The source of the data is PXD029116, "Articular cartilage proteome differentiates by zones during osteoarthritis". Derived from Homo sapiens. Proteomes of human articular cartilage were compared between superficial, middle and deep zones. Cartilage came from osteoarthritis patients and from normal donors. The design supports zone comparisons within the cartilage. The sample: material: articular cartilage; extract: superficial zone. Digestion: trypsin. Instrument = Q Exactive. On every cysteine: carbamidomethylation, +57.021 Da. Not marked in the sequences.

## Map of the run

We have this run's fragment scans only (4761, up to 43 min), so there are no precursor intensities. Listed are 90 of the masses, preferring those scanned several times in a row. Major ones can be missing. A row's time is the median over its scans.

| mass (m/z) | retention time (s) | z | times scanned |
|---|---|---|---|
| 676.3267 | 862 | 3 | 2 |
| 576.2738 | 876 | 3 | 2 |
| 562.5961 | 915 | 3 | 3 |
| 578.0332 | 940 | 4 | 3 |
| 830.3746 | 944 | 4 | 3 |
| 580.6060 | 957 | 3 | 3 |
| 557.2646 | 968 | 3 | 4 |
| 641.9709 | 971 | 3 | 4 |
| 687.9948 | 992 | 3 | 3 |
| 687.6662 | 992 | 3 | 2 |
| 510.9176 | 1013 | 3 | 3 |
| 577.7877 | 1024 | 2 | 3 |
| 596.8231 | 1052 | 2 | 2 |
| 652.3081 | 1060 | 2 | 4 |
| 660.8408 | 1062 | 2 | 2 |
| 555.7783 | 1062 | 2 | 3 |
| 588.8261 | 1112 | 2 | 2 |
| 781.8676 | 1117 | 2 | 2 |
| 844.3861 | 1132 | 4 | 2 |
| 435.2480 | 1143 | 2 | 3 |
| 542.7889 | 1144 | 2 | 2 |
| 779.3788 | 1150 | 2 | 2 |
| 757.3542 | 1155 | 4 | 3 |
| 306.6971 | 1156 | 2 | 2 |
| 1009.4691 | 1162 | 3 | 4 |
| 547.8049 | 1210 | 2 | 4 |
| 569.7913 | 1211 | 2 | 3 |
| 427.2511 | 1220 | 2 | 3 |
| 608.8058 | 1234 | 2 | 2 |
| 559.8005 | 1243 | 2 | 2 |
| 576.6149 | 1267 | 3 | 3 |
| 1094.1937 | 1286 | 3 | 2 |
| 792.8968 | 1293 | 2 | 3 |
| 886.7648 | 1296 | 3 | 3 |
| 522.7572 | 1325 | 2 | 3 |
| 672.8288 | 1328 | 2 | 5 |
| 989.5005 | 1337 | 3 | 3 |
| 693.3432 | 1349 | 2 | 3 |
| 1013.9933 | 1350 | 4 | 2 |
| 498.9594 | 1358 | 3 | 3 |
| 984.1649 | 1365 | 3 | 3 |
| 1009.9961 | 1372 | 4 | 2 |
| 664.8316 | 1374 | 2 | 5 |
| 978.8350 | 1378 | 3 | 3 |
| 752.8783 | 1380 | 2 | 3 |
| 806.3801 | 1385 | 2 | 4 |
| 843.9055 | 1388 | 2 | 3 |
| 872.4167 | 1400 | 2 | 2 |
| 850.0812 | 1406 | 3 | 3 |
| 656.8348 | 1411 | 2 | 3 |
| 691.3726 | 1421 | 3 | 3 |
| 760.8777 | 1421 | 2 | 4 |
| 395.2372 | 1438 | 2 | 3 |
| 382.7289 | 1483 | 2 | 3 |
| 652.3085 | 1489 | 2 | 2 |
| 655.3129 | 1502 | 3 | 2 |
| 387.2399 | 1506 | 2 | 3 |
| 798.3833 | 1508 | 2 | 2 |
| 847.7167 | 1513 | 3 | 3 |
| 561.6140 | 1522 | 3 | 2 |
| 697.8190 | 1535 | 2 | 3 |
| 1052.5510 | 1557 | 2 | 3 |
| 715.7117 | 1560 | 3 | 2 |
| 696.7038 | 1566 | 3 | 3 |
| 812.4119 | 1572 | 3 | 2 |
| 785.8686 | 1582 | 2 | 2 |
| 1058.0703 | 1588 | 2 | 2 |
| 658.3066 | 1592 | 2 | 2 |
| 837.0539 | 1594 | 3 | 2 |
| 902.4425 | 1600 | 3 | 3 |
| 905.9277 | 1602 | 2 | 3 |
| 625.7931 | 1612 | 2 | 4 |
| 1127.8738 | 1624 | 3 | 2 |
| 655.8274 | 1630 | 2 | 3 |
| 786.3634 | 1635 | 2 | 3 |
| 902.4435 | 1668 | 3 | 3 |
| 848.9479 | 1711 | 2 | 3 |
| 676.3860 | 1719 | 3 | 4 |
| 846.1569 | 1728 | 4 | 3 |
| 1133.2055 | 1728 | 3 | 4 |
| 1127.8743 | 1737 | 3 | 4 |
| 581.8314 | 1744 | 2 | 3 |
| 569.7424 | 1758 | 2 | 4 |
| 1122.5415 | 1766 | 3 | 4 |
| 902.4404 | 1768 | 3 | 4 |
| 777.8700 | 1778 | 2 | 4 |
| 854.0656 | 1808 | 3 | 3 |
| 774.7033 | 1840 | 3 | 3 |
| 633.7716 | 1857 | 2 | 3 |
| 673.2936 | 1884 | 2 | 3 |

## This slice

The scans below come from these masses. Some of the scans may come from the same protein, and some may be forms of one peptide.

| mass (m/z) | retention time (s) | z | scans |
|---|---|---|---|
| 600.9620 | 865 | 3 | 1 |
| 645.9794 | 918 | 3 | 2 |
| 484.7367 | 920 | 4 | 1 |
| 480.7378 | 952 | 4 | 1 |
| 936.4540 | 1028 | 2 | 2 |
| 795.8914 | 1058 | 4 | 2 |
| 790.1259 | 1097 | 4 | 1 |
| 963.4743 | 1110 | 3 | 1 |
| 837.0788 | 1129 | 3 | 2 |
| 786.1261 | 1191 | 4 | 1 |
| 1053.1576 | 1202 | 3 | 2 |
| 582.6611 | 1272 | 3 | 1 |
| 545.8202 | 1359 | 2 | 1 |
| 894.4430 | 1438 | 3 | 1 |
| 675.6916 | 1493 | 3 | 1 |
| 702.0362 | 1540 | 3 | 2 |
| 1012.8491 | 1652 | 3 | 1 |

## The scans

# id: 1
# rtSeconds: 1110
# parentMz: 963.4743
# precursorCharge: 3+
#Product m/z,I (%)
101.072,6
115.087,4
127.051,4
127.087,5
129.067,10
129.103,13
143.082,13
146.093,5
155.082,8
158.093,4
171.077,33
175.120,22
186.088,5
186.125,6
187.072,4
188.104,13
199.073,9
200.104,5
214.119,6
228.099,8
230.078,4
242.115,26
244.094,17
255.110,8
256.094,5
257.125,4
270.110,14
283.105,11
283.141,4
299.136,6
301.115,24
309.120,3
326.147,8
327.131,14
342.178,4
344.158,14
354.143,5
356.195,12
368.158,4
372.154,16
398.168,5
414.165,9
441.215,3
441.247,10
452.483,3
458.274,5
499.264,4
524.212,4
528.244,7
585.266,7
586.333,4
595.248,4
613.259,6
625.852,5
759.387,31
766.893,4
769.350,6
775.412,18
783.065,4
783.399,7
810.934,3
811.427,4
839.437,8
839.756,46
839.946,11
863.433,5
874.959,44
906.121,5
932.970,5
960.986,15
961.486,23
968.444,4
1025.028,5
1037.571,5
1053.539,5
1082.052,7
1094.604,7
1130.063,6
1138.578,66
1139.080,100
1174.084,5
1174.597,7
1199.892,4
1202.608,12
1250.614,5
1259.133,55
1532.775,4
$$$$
Suggested sequence: GDAGAP[Oxidation]GAP[Oxidation]GGKGDAGAP[Oxidation]GERGPP[Oxidation]GLAGAP[Oxidation]GLR
Est. probability: 0.70
Fragment matches:
y25²⁺+i	1139.08
y25²⁺	1138.58
y28²⁺	1259.13
y19²⁺	874.96
internal P[Oxidation]G	171.08
internal GAP[Oxidation]	242.12
b4	301.12
y21²⁺+i	961.49
y1	175.12
y16²⁺	775.41
b3	244.09
b5	372.15
y21²⁺	960.99
a5	344.16
internal P[Oxidation]G-CO	143.08
y27²⁺	1202.61
internal P[Oxidation]GGK	356.20
b4-H2O	283.11
y18²⁺+i	839.95
internal AG	129.07
y4-NH3	441.25
internal GP	155.08
y18²⁺	839.44
internal P[Oxidation]GG	228.10
y12	1094.60
a8	585.27
y24²⁺	1082.05
internal P[Oxidation]GGKGD	528.24
internal GAP[Oxidation]G	299.14
y25-NH3²⁺	1130.06
internal AG-CO	101.07
internal GK	186.13
b8	613.26
internal GP-CO	127.09
b5-H2O	354.14
y31³⁺	906.12
y22²⁺	1025.03
y11	1037.57
y4	458.27
internal AGA	200.10
y13²⁺	625.85
y23²⁺	1053.54
y28-NH3²⁺	1250.61
y16-NH3²⁺	766.89
b12	968.44
internal DA	187.07
y1-NH3	158.09
y16-NH3	1532.78
b7-H2O	524.21
y6	586.33
b8-H2O	595.25
y17²⁺	810.93

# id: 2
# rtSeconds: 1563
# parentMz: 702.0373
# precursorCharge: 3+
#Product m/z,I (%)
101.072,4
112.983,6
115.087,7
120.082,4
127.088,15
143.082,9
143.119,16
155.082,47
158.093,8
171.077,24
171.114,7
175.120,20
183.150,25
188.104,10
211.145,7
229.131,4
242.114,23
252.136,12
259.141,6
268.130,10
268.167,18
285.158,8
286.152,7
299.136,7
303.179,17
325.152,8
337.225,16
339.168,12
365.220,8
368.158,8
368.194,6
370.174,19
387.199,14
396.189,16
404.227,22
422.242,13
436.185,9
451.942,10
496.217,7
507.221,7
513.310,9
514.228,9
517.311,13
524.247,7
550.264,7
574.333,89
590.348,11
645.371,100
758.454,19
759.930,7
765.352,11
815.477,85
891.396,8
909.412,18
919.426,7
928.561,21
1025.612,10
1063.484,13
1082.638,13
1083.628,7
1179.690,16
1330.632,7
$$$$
Suggested sequence: GSP[Oxidation]GAQGPP[Oxidation]GAP[Oxidation]GPLGIAGITGAR
Est. probability: 0.50
Other candidates: GSP[Oxidation]GAQGP[Oxidation]P[Oxidation]GAPGPLGIAGITGAR 0.10
The peaks do not settle the modification site.
Fragment matches for the first candidate:
y7	645.37
y6	574.33
y9	815.48
internal GP	155.08
internal PL-CO	183.15
internal P[Oxidation]G	171.08
internal P[Oxidation]GA	242.11
y4	404.23
y10	928.56
y1	175.12
y8	758.45
internal P[Oxidation]GAQ	370.17
internal GPL	268.17
b11	909.41
y3	303.18
internal LG-CO	143.12
internal QGPP[Oxidation]	396.19
internal GP-CO	127.09
y4-NH3	387.20
y12	1082.64
y5	517.31
internal PP[Oxidation]GA	339.17
y11	1025.61
internal GPP[Oxidation]	268.13
b6	514.23
y11²⁺	513.31
internal P[Oxidation]G-CO	143.08
b5-H2O	368.16
y1-NH3	158.09
internal GPP[Oxidation]G	325.15
b11-H2O	891.40
y3-NH3	286.15
internal LG	171.11
b6-H2O	496.22
internal GAP[Oxidation]G	299.14
internal PL	211.15
internal P[Oxidation]GAQGP	524.25
y2-NH3	229.13
Q immonium	101.07

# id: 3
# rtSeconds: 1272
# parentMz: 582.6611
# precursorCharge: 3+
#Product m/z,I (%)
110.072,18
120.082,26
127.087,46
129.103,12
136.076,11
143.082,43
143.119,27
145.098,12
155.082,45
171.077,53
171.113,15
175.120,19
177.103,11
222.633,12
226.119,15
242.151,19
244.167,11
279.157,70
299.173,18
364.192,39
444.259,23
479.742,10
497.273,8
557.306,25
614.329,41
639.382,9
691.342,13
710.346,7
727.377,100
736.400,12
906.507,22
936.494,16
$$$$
Suggested sequence: GLLGP[Oxidation]KGPP[Oxidation]GIP[Oxidation]GP[Oxidation]P[Oxidation]GVR
Est. probability: 0.35
Fragment matches:
y7	727.38
y5²⁺	279.16
internal GP[Oxidation]	171.08
internal GP-CO	127.09
internal GP	155.08
internal GP[Oxidation]-CO	143.08
y6	614.33
y7²⁺	364.19
a2	143.12
y5	557.31
y4	444.26
b10	906.51
y1	175.12
internal P[Oxidation]K	242.15
internal GP[Oxidation]K	299.17
b2	171.11
y4²⁺	222.63
b7	639.38
y7-NH3	710.35

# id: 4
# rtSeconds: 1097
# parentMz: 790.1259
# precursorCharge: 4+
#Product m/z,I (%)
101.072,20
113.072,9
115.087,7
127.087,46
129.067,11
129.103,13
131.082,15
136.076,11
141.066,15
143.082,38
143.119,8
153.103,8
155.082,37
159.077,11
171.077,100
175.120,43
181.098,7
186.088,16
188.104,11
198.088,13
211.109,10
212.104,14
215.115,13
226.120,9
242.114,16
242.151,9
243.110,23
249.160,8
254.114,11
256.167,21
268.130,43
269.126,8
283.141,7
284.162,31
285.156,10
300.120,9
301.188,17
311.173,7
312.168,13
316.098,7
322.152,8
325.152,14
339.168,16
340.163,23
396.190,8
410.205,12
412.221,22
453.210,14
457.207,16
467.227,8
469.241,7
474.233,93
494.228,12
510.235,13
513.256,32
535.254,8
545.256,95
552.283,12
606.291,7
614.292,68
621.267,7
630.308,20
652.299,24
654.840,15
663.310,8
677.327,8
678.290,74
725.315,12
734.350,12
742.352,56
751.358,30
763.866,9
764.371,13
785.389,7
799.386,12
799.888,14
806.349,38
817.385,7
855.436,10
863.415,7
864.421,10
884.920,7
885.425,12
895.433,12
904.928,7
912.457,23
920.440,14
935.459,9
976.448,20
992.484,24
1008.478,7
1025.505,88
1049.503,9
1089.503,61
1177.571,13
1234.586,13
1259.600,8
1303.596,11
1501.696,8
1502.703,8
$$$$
Suggested sequence: GGAGPP[Oxidation]GPEGGKGAAGPP[Oxidation]GPP[Oxidation]GAAGTP[Oxidation]GLQGM[Oxidation]P[Oxidation]GER
Est. probability: 0.70
Fragment matches:
y10²⁺	545.26
y4	474.23
y10-CH4SO	1025.51
y6	678.29
y6-CH4SO	614.29
y10	1089.50
b19-H2O²⁺	742.35
y1	175.12
internal GPP[Oxidation]	268.13
y7	806.35
y10-CH4SO²⁺	513.26
internal P[Oxidation]GL	284.16
b19²⁺	751.36
b5	340.16
y9-CH4SO	912.46
b4	243.11
internal P[Oxidation]GLQ	412.22
Q immonium	101.07
y9	976.45
b3	186.09
y4-NH3	457.21
internal AGPP[Oxidation]	339.17
internal P[Oxidation]GA	242.11
b20²⁺	799.89
b23²⁺	920.44
internal GPP[Oxidation]G	325.15
b6	453.21
b7	510.24
b15	1177.57
a5	312.17
a4	215.12
b16	1234.59
b22²⁺+i	885.43
internal PP[Oxidation]GAA	410.21
internal PP[Oxidation]GPE	494.23
y8-CH4SO	855.44
internal AGP	226.12
internal P[Oxidation]GE	300.12
b5-H2O	322.15
internal PP[Oxidation]GPP[Oxidation]G	535.25
internal PP[Oxidation]GAAG	467.23
y3²⁺	181.10
b22²⁺	884.92
internal GAGP	283.14
y5	621.27
internal PEGGK	469.24

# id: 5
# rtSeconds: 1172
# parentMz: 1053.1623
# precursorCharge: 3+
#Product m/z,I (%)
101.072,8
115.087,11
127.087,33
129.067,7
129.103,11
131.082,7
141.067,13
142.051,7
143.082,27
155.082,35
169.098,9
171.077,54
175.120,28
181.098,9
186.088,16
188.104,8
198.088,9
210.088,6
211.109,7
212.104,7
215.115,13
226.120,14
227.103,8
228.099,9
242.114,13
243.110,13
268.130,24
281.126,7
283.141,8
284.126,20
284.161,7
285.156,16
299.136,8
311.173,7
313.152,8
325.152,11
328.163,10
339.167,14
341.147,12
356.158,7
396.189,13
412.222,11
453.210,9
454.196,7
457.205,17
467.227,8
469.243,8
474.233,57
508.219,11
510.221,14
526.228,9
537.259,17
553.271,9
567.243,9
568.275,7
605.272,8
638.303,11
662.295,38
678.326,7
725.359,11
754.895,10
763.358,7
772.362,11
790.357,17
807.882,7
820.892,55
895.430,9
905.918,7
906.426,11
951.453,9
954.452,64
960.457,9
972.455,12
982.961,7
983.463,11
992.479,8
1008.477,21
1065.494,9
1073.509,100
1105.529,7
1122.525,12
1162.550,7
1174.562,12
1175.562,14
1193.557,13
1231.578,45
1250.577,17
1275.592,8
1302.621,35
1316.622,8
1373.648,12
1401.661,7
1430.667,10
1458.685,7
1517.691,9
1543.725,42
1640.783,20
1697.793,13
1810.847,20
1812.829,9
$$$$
Suggested sequence: GGAGP[Oxidation]P[Oxidation]GPEGGKGAAGPP[Oxidation]GPP[Oxidation]GAAGTP[Oxidation]GLQGMP[Oxidation]GER
Est. probability: 0.75
Fragment matches:
y10	1073.51
y20²⁺	954.45
y4	474.23
y17²⁺	820.89
internal GP[Oxidation]	171.08
y12	1231.58
y16	1543.73
y6	662.30
internal GP	155.08
y13	1302.62
internal GP-CO	127.09
y1	175.12
internal AA	143.08
internal P[Oxidation]GP	268.13
internal GP[Oxidation]P[Oxidation]	284.13
y19	1810.85
y17	1640.78
b16	1250.58
y10²⁺	537.26
y7	790.36
y4-NH3	457.21
b3	186.09
b15-H2O	1175.56
internal P[Oxidation]P[Oxidation]GPE	510.22
internal AGP	226.12
internal AGPP[Oxidation]	339.17
b15	1193.56
b4	243.11
y18	1697.79
internal AGP[Oxidation]	242.11
a4	215.12
b14	1122.53
y11	1174.56
y14	1373.65
internal GP[Oxidation]P[Oxidation]G	341.15
internal AA-CO	115.09
internal GPP[Oxidation]G	325.15
y19²⁺+i	906.43
y16²⁺	772.36
b7-H2O	508.22
internal P[Oxidation]GLQ	412.22
b25-H2O²⁺	983.46
y15	1430.67
a5	328.16
b19	1517.69
b7	526.23
y9	960.46
y3²⁺	181.10
internal P[Oxidation]P[Oxidation]GPEG	567.24
internal PEGGK	469.24
Q immonium	101.07
internal P[Oxidation]GAA	313.15
b25²⁺	992.48
internal PP[Oxidation]GAAG	467.23
internal GAGP[Oxidation]	299.14
internal P[Oxidation]P[Oxidation]	227.10
y5	605.27
y29²⁺	1316.62
internal P[Oxidation]GL	284.16
y19²⁺	905.92
internal GA	129.07
y14-H2O²⁺	678.33
internal P[Oxidation]GPEG	454.20
y31²⁺	1401.66
internal PP[Oxidation]	211.11
y16-H2O²⁺	763.36
b5	356.16
b20²⁺	807.88
y21²⁺	982.96

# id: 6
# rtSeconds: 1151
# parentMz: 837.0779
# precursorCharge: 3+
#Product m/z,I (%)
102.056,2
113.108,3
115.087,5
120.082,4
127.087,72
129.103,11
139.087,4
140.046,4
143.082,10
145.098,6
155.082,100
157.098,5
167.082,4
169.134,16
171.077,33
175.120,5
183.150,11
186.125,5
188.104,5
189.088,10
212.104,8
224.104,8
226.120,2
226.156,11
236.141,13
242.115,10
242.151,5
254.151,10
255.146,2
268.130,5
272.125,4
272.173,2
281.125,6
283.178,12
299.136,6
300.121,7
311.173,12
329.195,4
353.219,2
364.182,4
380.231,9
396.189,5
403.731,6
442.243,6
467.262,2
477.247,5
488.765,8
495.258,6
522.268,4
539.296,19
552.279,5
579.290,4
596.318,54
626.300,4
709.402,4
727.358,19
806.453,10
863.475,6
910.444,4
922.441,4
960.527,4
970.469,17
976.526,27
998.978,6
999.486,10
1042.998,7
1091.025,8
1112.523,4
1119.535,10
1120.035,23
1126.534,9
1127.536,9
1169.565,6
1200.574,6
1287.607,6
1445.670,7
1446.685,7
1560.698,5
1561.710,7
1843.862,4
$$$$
Suggested sequence: not identified

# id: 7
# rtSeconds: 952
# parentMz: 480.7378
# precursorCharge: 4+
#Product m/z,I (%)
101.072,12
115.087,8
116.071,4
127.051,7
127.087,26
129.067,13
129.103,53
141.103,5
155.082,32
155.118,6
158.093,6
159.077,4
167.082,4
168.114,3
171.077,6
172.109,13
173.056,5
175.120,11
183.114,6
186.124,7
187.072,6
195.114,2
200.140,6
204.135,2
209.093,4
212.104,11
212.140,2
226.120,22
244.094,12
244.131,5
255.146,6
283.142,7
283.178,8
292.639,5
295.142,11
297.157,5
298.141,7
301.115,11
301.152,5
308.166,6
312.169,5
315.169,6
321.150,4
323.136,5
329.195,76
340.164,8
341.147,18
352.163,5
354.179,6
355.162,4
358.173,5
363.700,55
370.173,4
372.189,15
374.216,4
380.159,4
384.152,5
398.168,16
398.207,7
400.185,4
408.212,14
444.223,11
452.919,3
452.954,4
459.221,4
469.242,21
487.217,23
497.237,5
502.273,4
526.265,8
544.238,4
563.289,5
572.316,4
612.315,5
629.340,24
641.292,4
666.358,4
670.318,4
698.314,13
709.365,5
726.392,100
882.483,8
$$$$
Suggested sequence: GDKGEPGGPGADGVPGKDGPR
Est. probability: 0.99
Fragment matches:
y7	726.39
y3	329.20
y7²⁺	363.70
internal PG	155.08
internal PG-CO	127.09
y6	629.34
b5	487.22
internal PGA	226.12
b4-NH3	341.15
internal PGADG	398.17
y13³⁺	408.21
b8	698.31
internal GA	129.07
internal GA-CO	101.07
internal GAD	244.09
y1	175.12
y4	444.22
internal GADG	301.12
internal PGG	212.10
y11-NH3²⁺	526.27
y9	882.48
b4-H2O	340.16
internal PGK	283.18
internal PGKD	398.21
b3-H2O	283.14
internal KG	186.12
internal KGE	315.17
y2-NH3	255.15
y1-NH3	158.09
b4-NH3²⁺	171.08
internal GE	187.07
y12²⁺	563.29
internal KGE-H2O	297.16
b2	173.06
y6-NH3	612.32
internal DK	244.13
internal PGADGV	497.24
b6²⁺	292.64
y7-NH3	709.37
y3-NH3	312.17
b4	358.17
b3	301.15
internal GE-CO	159.08
b7²⁺	321.15
a5	459.22
y5	572.32
a8	670.32
b7	641.29

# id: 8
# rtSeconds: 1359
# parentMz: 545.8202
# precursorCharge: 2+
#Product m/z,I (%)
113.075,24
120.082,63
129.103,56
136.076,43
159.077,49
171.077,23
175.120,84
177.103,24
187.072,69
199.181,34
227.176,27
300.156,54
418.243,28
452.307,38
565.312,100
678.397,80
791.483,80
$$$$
Suggested sequence: GEILIFKDR
Est. probability: 0.99
Fragment matches:
y4	565.31
y1	175.12
y5	678.40
y6	791.48
b2	187.07
F immonium	120.08
b3	300.16
a2	159.08
internal IL-CO	199.18
y3	418.24
internal IL	227.18

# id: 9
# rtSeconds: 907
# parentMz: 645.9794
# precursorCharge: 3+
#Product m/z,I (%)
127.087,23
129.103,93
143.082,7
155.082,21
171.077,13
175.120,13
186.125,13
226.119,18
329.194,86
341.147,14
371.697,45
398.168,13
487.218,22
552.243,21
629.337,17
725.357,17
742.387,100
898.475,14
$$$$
Suggested sequence: GDKGEPGGPGADGVP[Oxidation]GKDGPR
Est. probability: 0.40
Fragment matches:
y7	742.39
y3	329.19
y7²⁺	371.70
internal PG-CO	127.09
b5	487.22
internal PG	155.08
internal PGA	226.12
y6	629.34
y16²⁺	725.36
b4-NH3	341.15
y9	898.48
internal KG	186.13
b4-NH3²⁺	171.08
y1	175.12
internal PGADG	398.17

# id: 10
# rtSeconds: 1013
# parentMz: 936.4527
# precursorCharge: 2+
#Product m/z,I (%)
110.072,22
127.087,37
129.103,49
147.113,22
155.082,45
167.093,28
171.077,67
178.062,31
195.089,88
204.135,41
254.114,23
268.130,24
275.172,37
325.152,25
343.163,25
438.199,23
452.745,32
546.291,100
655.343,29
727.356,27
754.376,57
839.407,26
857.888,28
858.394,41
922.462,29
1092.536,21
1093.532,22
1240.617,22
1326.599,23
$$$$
Suggested sequence: GHP[Oxidation]GPP[Oxidation]GPP[Oxidation]GEQGLP[Oxidation]GTAGK
Est. probability: 0.35
Fragment matches:
y6	546.29
b2	195.09
internal P[Oxidation]G	171.08
y16²⁺	754.38
y1-H2O	129.10
internal GP	155.08
y2	204.14
y3	275.17
internal GP-CO	127.09
a2	167.09
y18²⁺	839.41
internal P[Oxidation]GTA	343.16
internal GPP[Oxidation]G	325.15
internal P[Oxidation]GP	268.13
internal P[Oxidation]GPP[Oxidation]G	438.20
y13	1240.62
H immonium	110.07
y1	147.11

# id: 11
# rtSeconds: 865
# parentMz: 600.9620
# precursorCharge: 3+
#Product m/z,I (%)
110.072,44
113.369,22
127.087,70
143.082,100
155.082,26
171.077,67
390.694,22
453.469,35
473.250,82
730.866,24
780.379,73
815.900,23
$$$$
Suggested sequence: GP[Oxidation]P[Oxidation]GPP[Oxidation]GKDGLP[Oxidation]GHP[Oxidation]GQR
Est. probability: 0.35
Fragment matches:
a2	143.08
y4	473.25
y7	780.38
internal GP-CO	127.09
b2	171.08
H immonium	110.07
internal GP	155.08
y14²⁺	730.87
y16²⁺	815.90
y7²⁺	390.69

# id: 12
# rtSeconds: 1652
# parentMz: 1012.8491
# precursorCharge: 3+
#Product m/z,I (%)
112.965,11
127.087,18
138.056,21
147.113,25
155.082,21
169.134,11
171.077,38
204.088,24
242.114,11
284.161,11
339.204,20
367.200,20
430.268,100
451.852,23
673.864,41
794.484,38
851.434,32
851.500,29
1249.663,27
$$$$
Suggested sequence: GIP[Oxidation]GPVGEQGLP[Oxidation]GAAGQDGPP[Oxidation]GPMGPPGLP[Oxidation]GLK
Est. probability: 0.35
Fragment matches:
y4	430.27
y14²⁺	673.86
y8	794.48
internal P[Oxidation]G	171.08
b9	851.43
y9	851.50
y13	1249.66
y1	147.11
internal GP	155.08
internal P[Oxidation]GPV	367.20
internal GP-CO	127.09
b3	284.16
internal P[Oxidation]GA	242.11

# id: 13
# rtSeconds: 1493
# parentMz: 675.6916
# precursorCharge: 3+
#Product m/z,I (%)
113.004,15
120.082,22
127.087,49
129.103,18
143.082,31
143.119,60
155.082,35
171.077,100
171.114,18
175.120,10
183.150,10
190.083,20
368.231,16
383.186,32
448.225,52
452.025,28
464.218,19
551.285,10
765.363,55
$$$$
Suggested sequence: GLP[Oxidation]GPP[Oxidation]GIKGP[Oxidation]AGIP[Oxidation]GFP[Oxidation]GMK
Est. probability: 0.20
Other candidates: GLP[Oxidation]GP[Oxidation]P[Oxidation]GIKGPAGIP[Oxidation]GFP[Oxidation]GMK 0.15
The peaks do not settle the modification site.
Fragment matches for the first candidate:
internal P[Oxidation]G	171.08
a2	143.12
y7	765.36
y4	448.23
internal GP-CO	127.09
internal GP	155.08
y7²⁺	383.19
internal P[Oxidation]G-CO	143.08
F immonium	120.08
y1-H2O	129.10
b2	171.11
b6	551.29

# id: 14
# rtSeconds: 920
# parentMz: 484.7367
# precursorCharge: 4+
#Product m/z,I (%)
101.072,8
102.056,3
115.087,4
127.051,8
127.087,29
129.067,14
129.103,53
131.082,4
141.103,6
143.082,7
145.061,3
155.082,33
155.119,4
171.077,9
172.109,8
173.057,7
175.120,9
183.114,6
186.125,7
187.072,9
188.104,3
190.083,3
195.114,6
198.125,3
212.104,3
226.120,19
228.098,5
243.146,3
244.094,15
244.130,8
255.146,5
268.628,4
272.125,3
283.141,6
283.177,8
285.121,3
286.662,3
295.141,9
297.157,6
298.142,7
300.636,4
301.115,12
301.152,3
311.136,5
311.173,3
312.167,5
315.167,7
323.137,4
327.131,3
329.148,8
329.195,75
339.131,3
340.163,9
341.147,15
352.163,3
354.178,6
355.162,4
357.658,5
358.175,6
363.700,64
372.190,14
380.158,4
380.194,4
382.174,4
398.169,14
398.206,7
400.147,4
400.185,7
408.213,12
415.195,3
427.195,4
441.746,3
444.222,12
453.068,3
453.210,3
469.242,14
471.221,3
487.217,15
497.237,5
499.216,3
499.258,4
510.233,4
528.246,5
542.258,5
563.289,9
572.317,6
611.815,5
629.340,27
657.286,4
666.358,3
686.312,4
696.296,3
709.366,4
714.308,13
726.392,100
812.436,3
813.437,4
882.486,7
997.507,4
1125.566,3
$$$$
Compared with scan 7, this peptide measures about 16.00 Da heavier. The peaks in common include scan 7's y4, y5, y6, y7, y7²⁺, y9, y12²⁺ and y13³⁺. Shifted by that mass, divided by the ion's charge: that scan's b6²⁺ to 300.64, b7 to 657.29, b7²⁺ to 329.15, b8 to 714.31.
Suggested sequence: GDKGEP[Oxidation]GGPGADGVPGKDGPR
Est. probability: 0.90
Fragment matches:
y7	726.39
y3	329.20
y7²⁺	363.70
internal GP	155.08
internal GP-CO	127.09
y6	629.34
internal PGA	226.12
internal GAD	244.09
b5	487.22
b4-NH3	341.15
internal GA	129.07
internal PGADG	398.17
b8	714.31
y13³⁺	408.21
y4	444.22
internal GADG	301.12
y1	175.12
b4-NH3²⁺	171.08
internal GE	187.07
y12²⁺	563.29
b4-H2O	340.16
b7²⁺	329.15
internal PGK	283.18
internal GA-CO	101.07
internal DK	244.13
y9	882.49
internal PGKD	398.21
internal KGE	315.17
b2	173.06
internal KG	186.13
b3-H2O	283.14
internal KGE-H2O	297.16
b4	358.18
y5	572.32
internal P[Oxidation]GG	228.10
y2-NH3	255.15
internal PGADGV	497.24
y3-NH3	312.17
y13²⁺	611.82
b8²⁺	357.66
y7-NH3	709.37
y10²⁺	499.26
b6²⁺	300.64
b7	657.29
y4-NH3	427.20
a8	686.31
y10	997.51
internal P[Oxidation]GGPG	382.17
E immonium	102.06
y12	1125.57
internal P[Oxidation]GGPGA	453.21
internal GGP	212.10
b8-H2O	696.30
a2	145.06
internal DGV	272.13
b3	301.15
y5²⁺	286.66
internal GVPG	311.17
y9²⁺	441.75

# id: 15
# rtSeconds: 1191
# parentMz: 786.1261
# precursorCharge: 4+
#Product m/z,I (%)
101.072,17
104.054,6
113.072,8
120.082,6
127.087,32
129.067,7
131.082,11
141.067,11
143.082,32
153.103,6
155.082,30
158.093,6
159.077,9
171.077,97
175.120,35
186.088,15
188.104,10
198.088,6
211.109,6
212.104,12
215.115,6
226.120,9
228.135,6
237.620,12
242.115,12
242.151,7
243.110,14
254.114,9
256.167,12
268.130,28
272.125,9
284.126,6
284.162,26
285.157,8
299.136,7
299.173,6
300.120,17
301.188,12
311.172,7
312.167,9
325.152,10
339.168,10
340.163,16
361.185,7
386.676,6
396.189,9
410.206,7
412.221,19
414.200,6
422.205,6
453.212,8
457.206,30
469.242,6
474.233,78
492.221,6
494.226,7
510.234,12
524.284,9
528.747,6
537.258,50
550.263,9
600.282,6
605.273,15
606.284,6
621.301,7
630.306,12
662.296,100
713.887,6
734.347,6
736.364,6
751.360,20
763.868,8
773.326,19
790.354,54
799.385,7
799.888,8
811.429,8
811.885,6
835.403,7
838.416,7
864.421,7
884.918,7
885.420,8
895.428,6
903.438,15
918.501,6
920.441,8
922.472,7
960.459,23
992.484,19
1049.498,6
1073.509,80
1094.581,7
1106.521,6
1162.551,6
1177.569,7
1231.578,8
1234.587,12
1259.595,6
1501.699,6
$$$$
Suggested sequence: GGAGPP[Oxidation]GPEGGKGAAGPP[Oxidation]GPP[Oxidation]GAAGTP[Oxidation]GLQGMP[Oxidation]GER
Est. probability: 0.70
Fragment matches:
y6	662.30
internal P[Oxidation]G	171.08
y10	1073.51
y4	474.23
y7	790.35
y10²⁺	537.26
y1	175.12
internal AA	143.08
internal GP-CO	127.09
y4-NH3	457.21
internal GP	155.08
internal GPP[Oxidation]	268.13
internal P[Oxidation]GL	284.16
y9	960.46
b19²⁺	751.36
internal P[Oxidation]GLQ	412.22
y7-NH3	773.33
internal P[Oxidation]GE	300.12
Q immonium	101.07
b5	340.16
b3	186.09
y8	903.44
y5	605.27
b4	243.11
b16	1234.59
b7	510.23
y4²⁺	237.62
internal P[Oxidation]GA	242.12
internal GT-H2O	141.07
internal GT-CO	131.08
internal AGPP[Oxidation]	339.17
internal GPP[Oxidation]G	325.15
internal GTP[Oxidation]	272.13
a5	312.17
internal AGP	226.12
internal GTP[Oxidation]-H2O	254.11
internal GT	159.08
b6	453.21
y8-H2O	885.42
y12	1231.58
b20²⁺	799.89
b23²⁺	920.44
internal PP[Oxidation]GPE	494.23
b15	1177.57
internal LQ	242.15
internal GA	129.07
internal PP[Oxidation]GAA	410.21
y3	361.19
b22²⁺	884.92
internal PP[Oxidation]	211.11
y7-H2O²⁺	386.68
M immonium	104.05
y28-NH3²⁺	1259.60
b14	1106.52
a3	158.09
internal PEGGK	469.24
b19	1501.70
internal GPE	284.13
y10-NH3²⁺	528.75
internal P[Oxidation]GLQGM	600.28
y17-H2O²⁺	811.89
b7-H2O	492.22
a4	215.12
internal GLQ	299.17

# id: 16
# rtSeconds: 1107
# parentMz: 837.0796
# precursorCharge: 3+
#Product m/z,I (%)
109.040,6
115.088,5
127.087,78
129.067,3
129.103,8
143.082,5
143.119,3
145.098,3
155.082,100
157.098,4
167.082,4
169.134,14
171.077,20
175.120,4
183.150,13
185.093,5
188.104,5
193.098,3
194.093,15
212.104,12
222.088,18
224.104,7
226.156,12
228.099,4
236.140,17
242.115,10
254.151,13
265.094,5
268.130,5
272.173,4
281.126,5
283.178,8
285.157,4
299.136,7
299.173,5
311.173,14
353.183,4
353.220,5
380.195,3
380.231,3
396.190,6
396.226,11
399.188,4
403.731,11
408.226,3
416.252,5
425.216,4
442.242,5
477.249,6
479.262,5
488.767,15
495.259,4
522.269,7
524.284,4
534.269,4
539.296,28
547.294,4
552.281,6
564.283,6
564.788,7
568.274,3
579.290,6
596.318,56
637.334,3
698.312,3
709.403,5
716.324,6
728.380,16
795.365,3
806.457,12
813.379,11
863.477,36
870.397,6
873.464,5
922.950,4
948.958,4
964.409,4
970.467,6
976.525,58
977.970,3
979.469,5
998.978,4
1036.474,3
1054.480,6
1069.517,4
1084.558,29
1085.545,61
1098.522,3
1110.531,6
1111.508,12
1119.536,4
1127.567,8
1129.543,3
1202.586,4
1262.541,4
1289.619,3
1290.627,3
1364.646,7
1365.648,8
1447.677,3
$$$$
Suggested sequence: not identified

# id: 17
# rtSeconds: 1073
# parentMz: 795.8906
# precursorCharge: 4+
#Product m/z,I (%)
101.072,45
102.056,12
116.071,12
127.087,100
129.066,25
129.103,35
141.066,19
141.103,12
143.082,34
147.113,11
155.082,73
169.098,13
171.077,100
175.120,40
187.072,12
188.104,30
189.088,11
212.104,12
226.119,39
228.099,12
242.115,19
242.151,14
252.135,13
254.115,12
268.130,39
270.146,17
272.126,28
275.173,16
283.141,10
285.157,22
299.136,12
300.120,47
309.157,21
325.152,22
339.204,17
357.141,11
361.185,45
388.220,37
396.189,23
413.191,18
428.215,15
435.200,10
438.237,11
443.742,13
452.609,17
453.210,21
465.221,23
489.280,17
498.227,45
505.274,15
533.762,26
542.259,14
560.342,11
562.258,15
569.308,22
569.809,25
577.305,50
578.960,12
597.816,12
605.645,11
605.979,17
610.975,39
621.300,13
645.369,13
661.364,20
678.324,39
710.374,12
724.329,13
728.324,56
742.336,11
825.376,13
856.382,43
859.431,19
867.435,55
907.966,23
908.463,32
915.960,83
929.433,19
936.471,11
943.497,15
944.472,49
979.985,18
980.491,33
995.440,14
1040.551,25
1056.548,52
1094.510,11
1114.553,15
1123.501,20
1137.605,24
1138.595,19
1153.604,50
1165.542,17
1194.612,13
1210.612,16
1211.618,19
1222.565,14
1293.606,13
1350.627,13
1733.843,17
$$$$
Suggested sequence: GAP[Oxidation]GEKGEGGPP[Oxidation]GVAGPP[Oxidation]GGSGPAGPPGP[Oxidation]QGVKGER
Est. probability: 0.55
Other candidates: GAP[Oxidation]GEKGEGGPP[Oxidation]GVAGPP[Oxidation]GGSGPAGPP[Oxidation]GPQGVKGER 0.05
The peaks do not settle the modification site.
Fragment matches for the first candidate:
y20²⁺	915.96
y19²⁺	867.44
y21²⁺	944.47
internal P[Oxidation]GE	300.12
y3	361.19
a2	101.07
b10	856.38
y1	175.12
internal GPP[Oxidation]	268.13
internal AGP	226.12
y20³⁺	610.98
y33³⁺	980.49
b2	129.07
y10	1040.55
y11²⁺+i	569.81
y11	1137.61
internal PGP[Oxidation]Q	396.19
internal QGV	285.16
internal GGPP[Oxidation]	325.15
y11²⁺	569.31
internal GPPG	309.16
internal PGP[Oxidation]QG	453.21
b13	1123.50
b3	242.12
y22²⁺	979.99
y4	489.28
internal P[Oxidation]GV	270.15
y19	1733.84
b13²⁺	562.26
y25²⁺	1114.55
y9	943.50
internal P[Oxidation]GEK	428.22
b14	1222.57
y12	1194.61
y8²⁺	443.74
b16	1350.63
internal GPP	252.14
b15	1293.61
y6	645.37
b8-H2O	724.33
internal P[Oxidation]GG	228.10
internal GGP	212.10
E immonium	102.06
b4	299.14
y12²⁺	597.82
y15²⁺	710.37
b8	742.34
internal PP[Oxidation]GVA	438.24
internal GPAG	283.14

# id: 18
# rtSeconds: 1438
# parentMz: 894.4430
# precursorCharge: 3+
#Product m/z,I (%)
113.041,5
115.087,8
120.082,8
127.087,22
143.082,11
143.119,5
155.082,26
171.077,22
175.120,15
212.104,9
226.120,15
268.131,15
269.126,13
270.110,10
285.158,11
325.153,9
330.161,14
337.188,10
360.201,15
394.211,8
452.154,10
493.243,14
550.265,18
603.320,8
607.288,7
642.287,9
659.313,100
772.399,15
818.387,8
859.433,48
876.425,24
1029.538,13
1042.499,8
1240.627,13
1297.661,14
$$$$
Suggested sequence: GDIGPPGPQGP[Oxidation]P[Oxidation]GPQGPNGLSIP[Oxidation]GEQGR
Est. probability: 0.10
Other candidates: GDIGPPGPQGPP[Oxidation]GP[Oxidation]QGPNGLSIP[Oxidation]GEQGR 0.10; GDIGPP[Oxidation]GPQGPP[Oxidation]GPQGPNGLSIP[Oxidation]GEQGR 0.10
The peaks do not settle the modification site.
Fragment matches for the first candidate:
y6	659.31
y8	859.43
internal GP	155.08
b10	876.43
internal GP[Oxidation]	171.08
internal GP-CO	127.09
internal PGPQGP[Oxidation]	550.27
y1	175.12
y3	360.20
internal PQ	226.12
b3-H2O	268.13
y7	772.40
y6²⁺	330.16
y13	1297.66
y10	1029.54
internal GPN	269.13
y12	1240.63
internal GP[Oxidation]-CO	143.08
internal NGL	285.16
b4-H2O	325.15
y6-NH3	642.29
internal PN	212.10

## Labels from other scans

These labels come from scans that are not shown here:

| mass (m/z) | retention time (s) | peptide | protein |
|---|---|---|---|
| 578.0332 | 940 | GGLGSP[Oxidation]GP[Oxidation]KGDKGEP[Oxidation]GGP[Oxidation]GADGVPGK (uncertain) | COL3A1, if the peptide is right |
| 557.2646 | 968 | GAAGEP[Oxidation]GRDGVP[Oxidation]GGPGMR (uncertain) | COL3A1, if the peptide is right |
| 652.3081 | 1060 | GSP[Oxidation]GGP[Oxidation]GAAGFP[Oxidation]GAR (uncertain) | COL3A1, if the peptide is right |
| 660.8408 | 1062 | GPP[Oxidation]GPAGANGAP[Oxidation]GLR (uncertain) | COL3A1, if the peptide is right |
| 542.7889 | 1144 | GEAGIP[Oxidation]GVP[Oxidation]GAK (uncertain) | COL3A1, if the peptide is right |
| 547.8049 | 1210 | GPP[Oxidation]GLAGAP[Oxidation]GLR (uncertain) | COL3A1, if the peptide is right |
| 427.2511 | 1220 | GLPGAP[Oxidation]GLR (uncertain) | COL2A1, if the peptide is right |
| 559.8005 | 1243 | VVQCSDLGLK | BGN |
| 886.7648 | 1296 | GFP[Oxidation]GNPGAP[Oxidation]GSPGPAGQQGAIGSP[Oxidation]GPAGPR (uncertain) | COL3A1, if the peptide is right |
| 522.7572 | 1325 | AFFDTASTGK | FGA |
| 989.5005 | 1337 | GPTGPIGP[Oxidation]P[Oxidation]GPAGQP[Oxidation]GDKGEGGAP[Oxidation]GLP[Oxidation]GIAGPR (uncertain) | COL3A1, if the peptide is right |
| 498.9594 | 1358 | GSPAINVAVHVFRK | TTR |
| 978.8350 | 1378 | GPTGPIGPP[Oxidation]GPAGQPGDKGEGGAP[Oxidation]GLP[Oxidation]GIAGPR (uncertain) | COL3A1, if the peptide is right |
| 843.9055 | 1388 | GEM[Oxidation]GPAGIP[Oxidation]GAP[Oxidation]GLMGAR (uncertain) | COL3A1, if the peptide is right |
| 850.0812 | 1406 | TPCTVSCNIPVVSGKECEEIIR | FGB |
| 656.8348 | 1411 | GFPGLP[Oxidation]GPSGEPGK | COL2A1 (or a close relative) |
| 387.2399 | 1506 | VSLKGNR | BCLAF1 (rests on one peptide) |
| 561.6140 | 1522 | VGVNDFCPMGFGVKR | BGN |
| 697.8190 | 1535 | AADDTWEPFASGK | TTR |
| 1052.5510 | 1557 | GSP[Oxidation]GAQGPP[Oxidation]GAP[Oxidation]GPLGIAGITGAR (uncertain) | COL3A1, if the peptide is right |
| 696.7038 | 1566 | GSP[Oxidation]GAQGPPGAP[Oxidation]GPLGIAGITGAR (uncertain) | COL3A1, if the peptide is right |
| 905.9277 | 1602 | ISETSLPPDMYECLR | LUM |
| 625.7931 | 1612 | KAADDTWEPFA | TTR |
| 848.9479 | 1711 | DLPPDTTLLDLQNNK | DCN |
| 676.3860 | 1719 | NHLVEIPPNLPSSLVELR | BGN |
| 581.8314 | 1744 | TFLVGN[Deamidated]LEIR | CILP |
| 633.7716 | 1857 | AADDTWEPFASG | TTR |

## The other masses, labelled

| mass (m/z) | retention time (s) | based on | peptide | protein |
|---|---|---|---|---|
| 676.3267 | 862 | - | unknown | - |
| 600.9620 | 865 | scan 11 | GP[Oxidation]P[Oxidation]GPP[Oxidation]GKDGLP[Oxidation]GHP[Oxidation]GQR (only a guess) | COL11A1 (or a close relative), if the peptide is right |
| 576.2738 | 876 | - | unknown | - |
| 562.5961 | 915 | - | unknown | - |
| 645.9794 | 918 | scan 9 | GDKGEPGGPGADGVP[Oxidation]GKDGPR (only a guess) | COL3A1, if the peptide is right |
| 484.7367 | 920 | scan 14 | GDKGEP[Oxidation]GGPGADGVPGKDGPR | COL3A1 |
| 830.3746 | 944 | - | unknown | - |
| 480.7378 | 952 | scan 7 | GDKGEPGGPGADGVPGKDGPR | COL3A1 |
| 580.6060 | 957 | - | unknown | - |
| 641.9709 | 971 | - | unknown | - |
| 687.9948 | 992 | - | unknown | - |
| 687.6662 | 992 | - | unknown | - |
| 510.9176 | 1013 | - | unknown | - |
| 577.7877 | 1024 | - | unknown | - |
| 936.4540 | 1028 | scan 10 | GHP[Oxidation]GPP[Oxidation]GPP[Oxidation]GEQGLP[Oxidation]GTAGK (only a guess) | COL11A2, if the peptide is right |
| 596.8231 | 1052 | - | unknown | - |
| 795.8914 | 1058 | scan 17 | GAP[Oxidation]GEKGEGGPP[Oxidation]GVAGPP[Oxidation]GGSGPAGPPGP[Oxidation]QGVKGER (uncertain) | COL3A1, if the peptide is right |
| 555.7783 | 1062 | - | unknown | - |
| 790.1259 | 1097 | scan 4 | GGAGPP[Oxidation]GPEGGKGAAGPP[Oxidation]GPP[Oxidation]GAAGTP[Oxidation]GLQGM[Oxidation]P[Oxidation]GER (uncertain) | COL3A1, if the peptide is right |
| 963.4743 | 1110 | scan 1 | GDAGAP[Oxidation]GAP[Oxidation]GGKGDAGAP[Oxidation]GERGPP[Oxidation]GLAGAP[Oxidation]GLR (uncertain) | COL3A1, if the peptide is right |
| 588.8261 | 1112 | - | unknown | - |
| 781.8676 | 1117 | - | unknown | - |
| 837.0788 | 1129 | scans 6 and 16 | unknown | - |
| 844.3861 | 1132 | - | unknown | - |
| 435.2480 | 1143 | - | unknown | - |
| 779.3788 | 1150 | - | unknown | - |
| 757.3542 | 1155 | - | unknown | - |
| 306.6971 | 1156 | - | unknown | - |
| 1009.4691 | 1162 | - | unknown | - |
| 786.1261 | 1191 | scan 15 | GGAGPP[Oxidation]GPEGGKGAAGPP[Oxidation]GPP[Oxidation]GAAGTP[Oxidation]GLQGMP[Oxidation]GER (uncertain) | COL3A1, if the peptide is right |
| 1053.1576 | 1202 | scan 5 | GGAGP[Oxidation]P[Oxidation]GPEGGKGAAGPP[Oxidation]GPP[Oxidation]GAAGTP[Oxidation]GLQGMP[Oxidation]GER (uncertain) | COL3A1, if the peptide is right |
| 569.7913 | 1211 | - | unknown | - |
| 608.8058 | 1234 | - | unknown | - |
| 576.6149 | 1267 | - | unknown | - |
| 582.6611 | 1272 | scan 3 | GLLGP[Oxidation]KGPP[Oxidation]GIP[Oxidation]GP[Oxidation]P[Oxidation]GVR (only a guess) | COL11A2, if the peptide is right |
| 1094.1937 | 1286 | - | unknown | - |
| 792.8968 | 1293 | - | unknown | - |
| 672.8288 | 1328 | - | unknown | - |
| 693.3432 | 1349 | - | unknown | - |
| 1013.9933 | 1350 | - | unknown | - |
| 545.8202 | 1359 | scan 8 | GEILIFKDR | MMP3 |
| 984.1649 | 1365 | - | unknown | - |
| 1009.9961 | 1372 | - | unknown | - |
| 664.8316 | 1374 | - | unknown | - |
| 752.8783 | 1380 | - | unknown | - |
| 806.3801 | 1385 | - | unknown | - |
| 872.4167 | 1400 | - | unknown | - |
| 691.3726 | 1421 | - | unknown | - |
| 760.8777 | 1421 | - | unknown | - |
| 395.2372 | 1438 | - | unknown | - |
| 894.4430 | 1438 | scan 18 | GDIGPPGPQGP[Oxidation]P[Oxidation]GPQGPNGLSIP[Oxidation]GEQGR (only a guess) | COL12A1, if the peptide is right |
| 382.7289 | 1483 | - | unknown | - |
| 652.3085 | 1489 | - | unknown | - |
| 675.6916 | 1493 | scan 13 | GLP[Oxidation]GPP[Oxidation]GIKGP[Oxidation]AGIP[Oxidation]GFP[Oxidation]GMK (only a guess) | COL3A1, if the peptide is right |
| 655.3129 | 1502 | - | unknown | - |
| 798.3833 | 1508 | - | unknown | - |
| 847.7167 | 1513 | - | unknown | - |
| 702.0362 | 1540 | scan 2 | GSP[Oxidation]GAQGPP[Oxidation]GAP[Oxidation]GPLGIAGITGAR (uncertain) | COL3A1, if the peptide is right |
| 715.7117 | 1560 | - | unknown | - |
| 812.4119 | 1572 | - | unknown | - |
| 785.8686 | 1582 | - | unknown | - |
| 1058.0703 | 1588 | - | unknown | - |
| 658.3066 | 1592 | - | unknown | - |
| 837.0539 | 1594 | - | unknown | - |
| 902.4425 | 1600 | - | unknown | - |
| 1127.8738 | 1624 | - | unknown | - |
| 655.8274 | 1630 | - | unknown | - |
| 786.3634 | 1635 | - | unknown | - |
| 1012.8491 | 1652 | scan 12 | GIP[Oxidation]GPVGEQGLP[Oxidation]GAAGQDGPP[Oxidation]GPMGPPGLP[Oxidation]GLK (only a guess) | COL11A1, if the peptide is right |
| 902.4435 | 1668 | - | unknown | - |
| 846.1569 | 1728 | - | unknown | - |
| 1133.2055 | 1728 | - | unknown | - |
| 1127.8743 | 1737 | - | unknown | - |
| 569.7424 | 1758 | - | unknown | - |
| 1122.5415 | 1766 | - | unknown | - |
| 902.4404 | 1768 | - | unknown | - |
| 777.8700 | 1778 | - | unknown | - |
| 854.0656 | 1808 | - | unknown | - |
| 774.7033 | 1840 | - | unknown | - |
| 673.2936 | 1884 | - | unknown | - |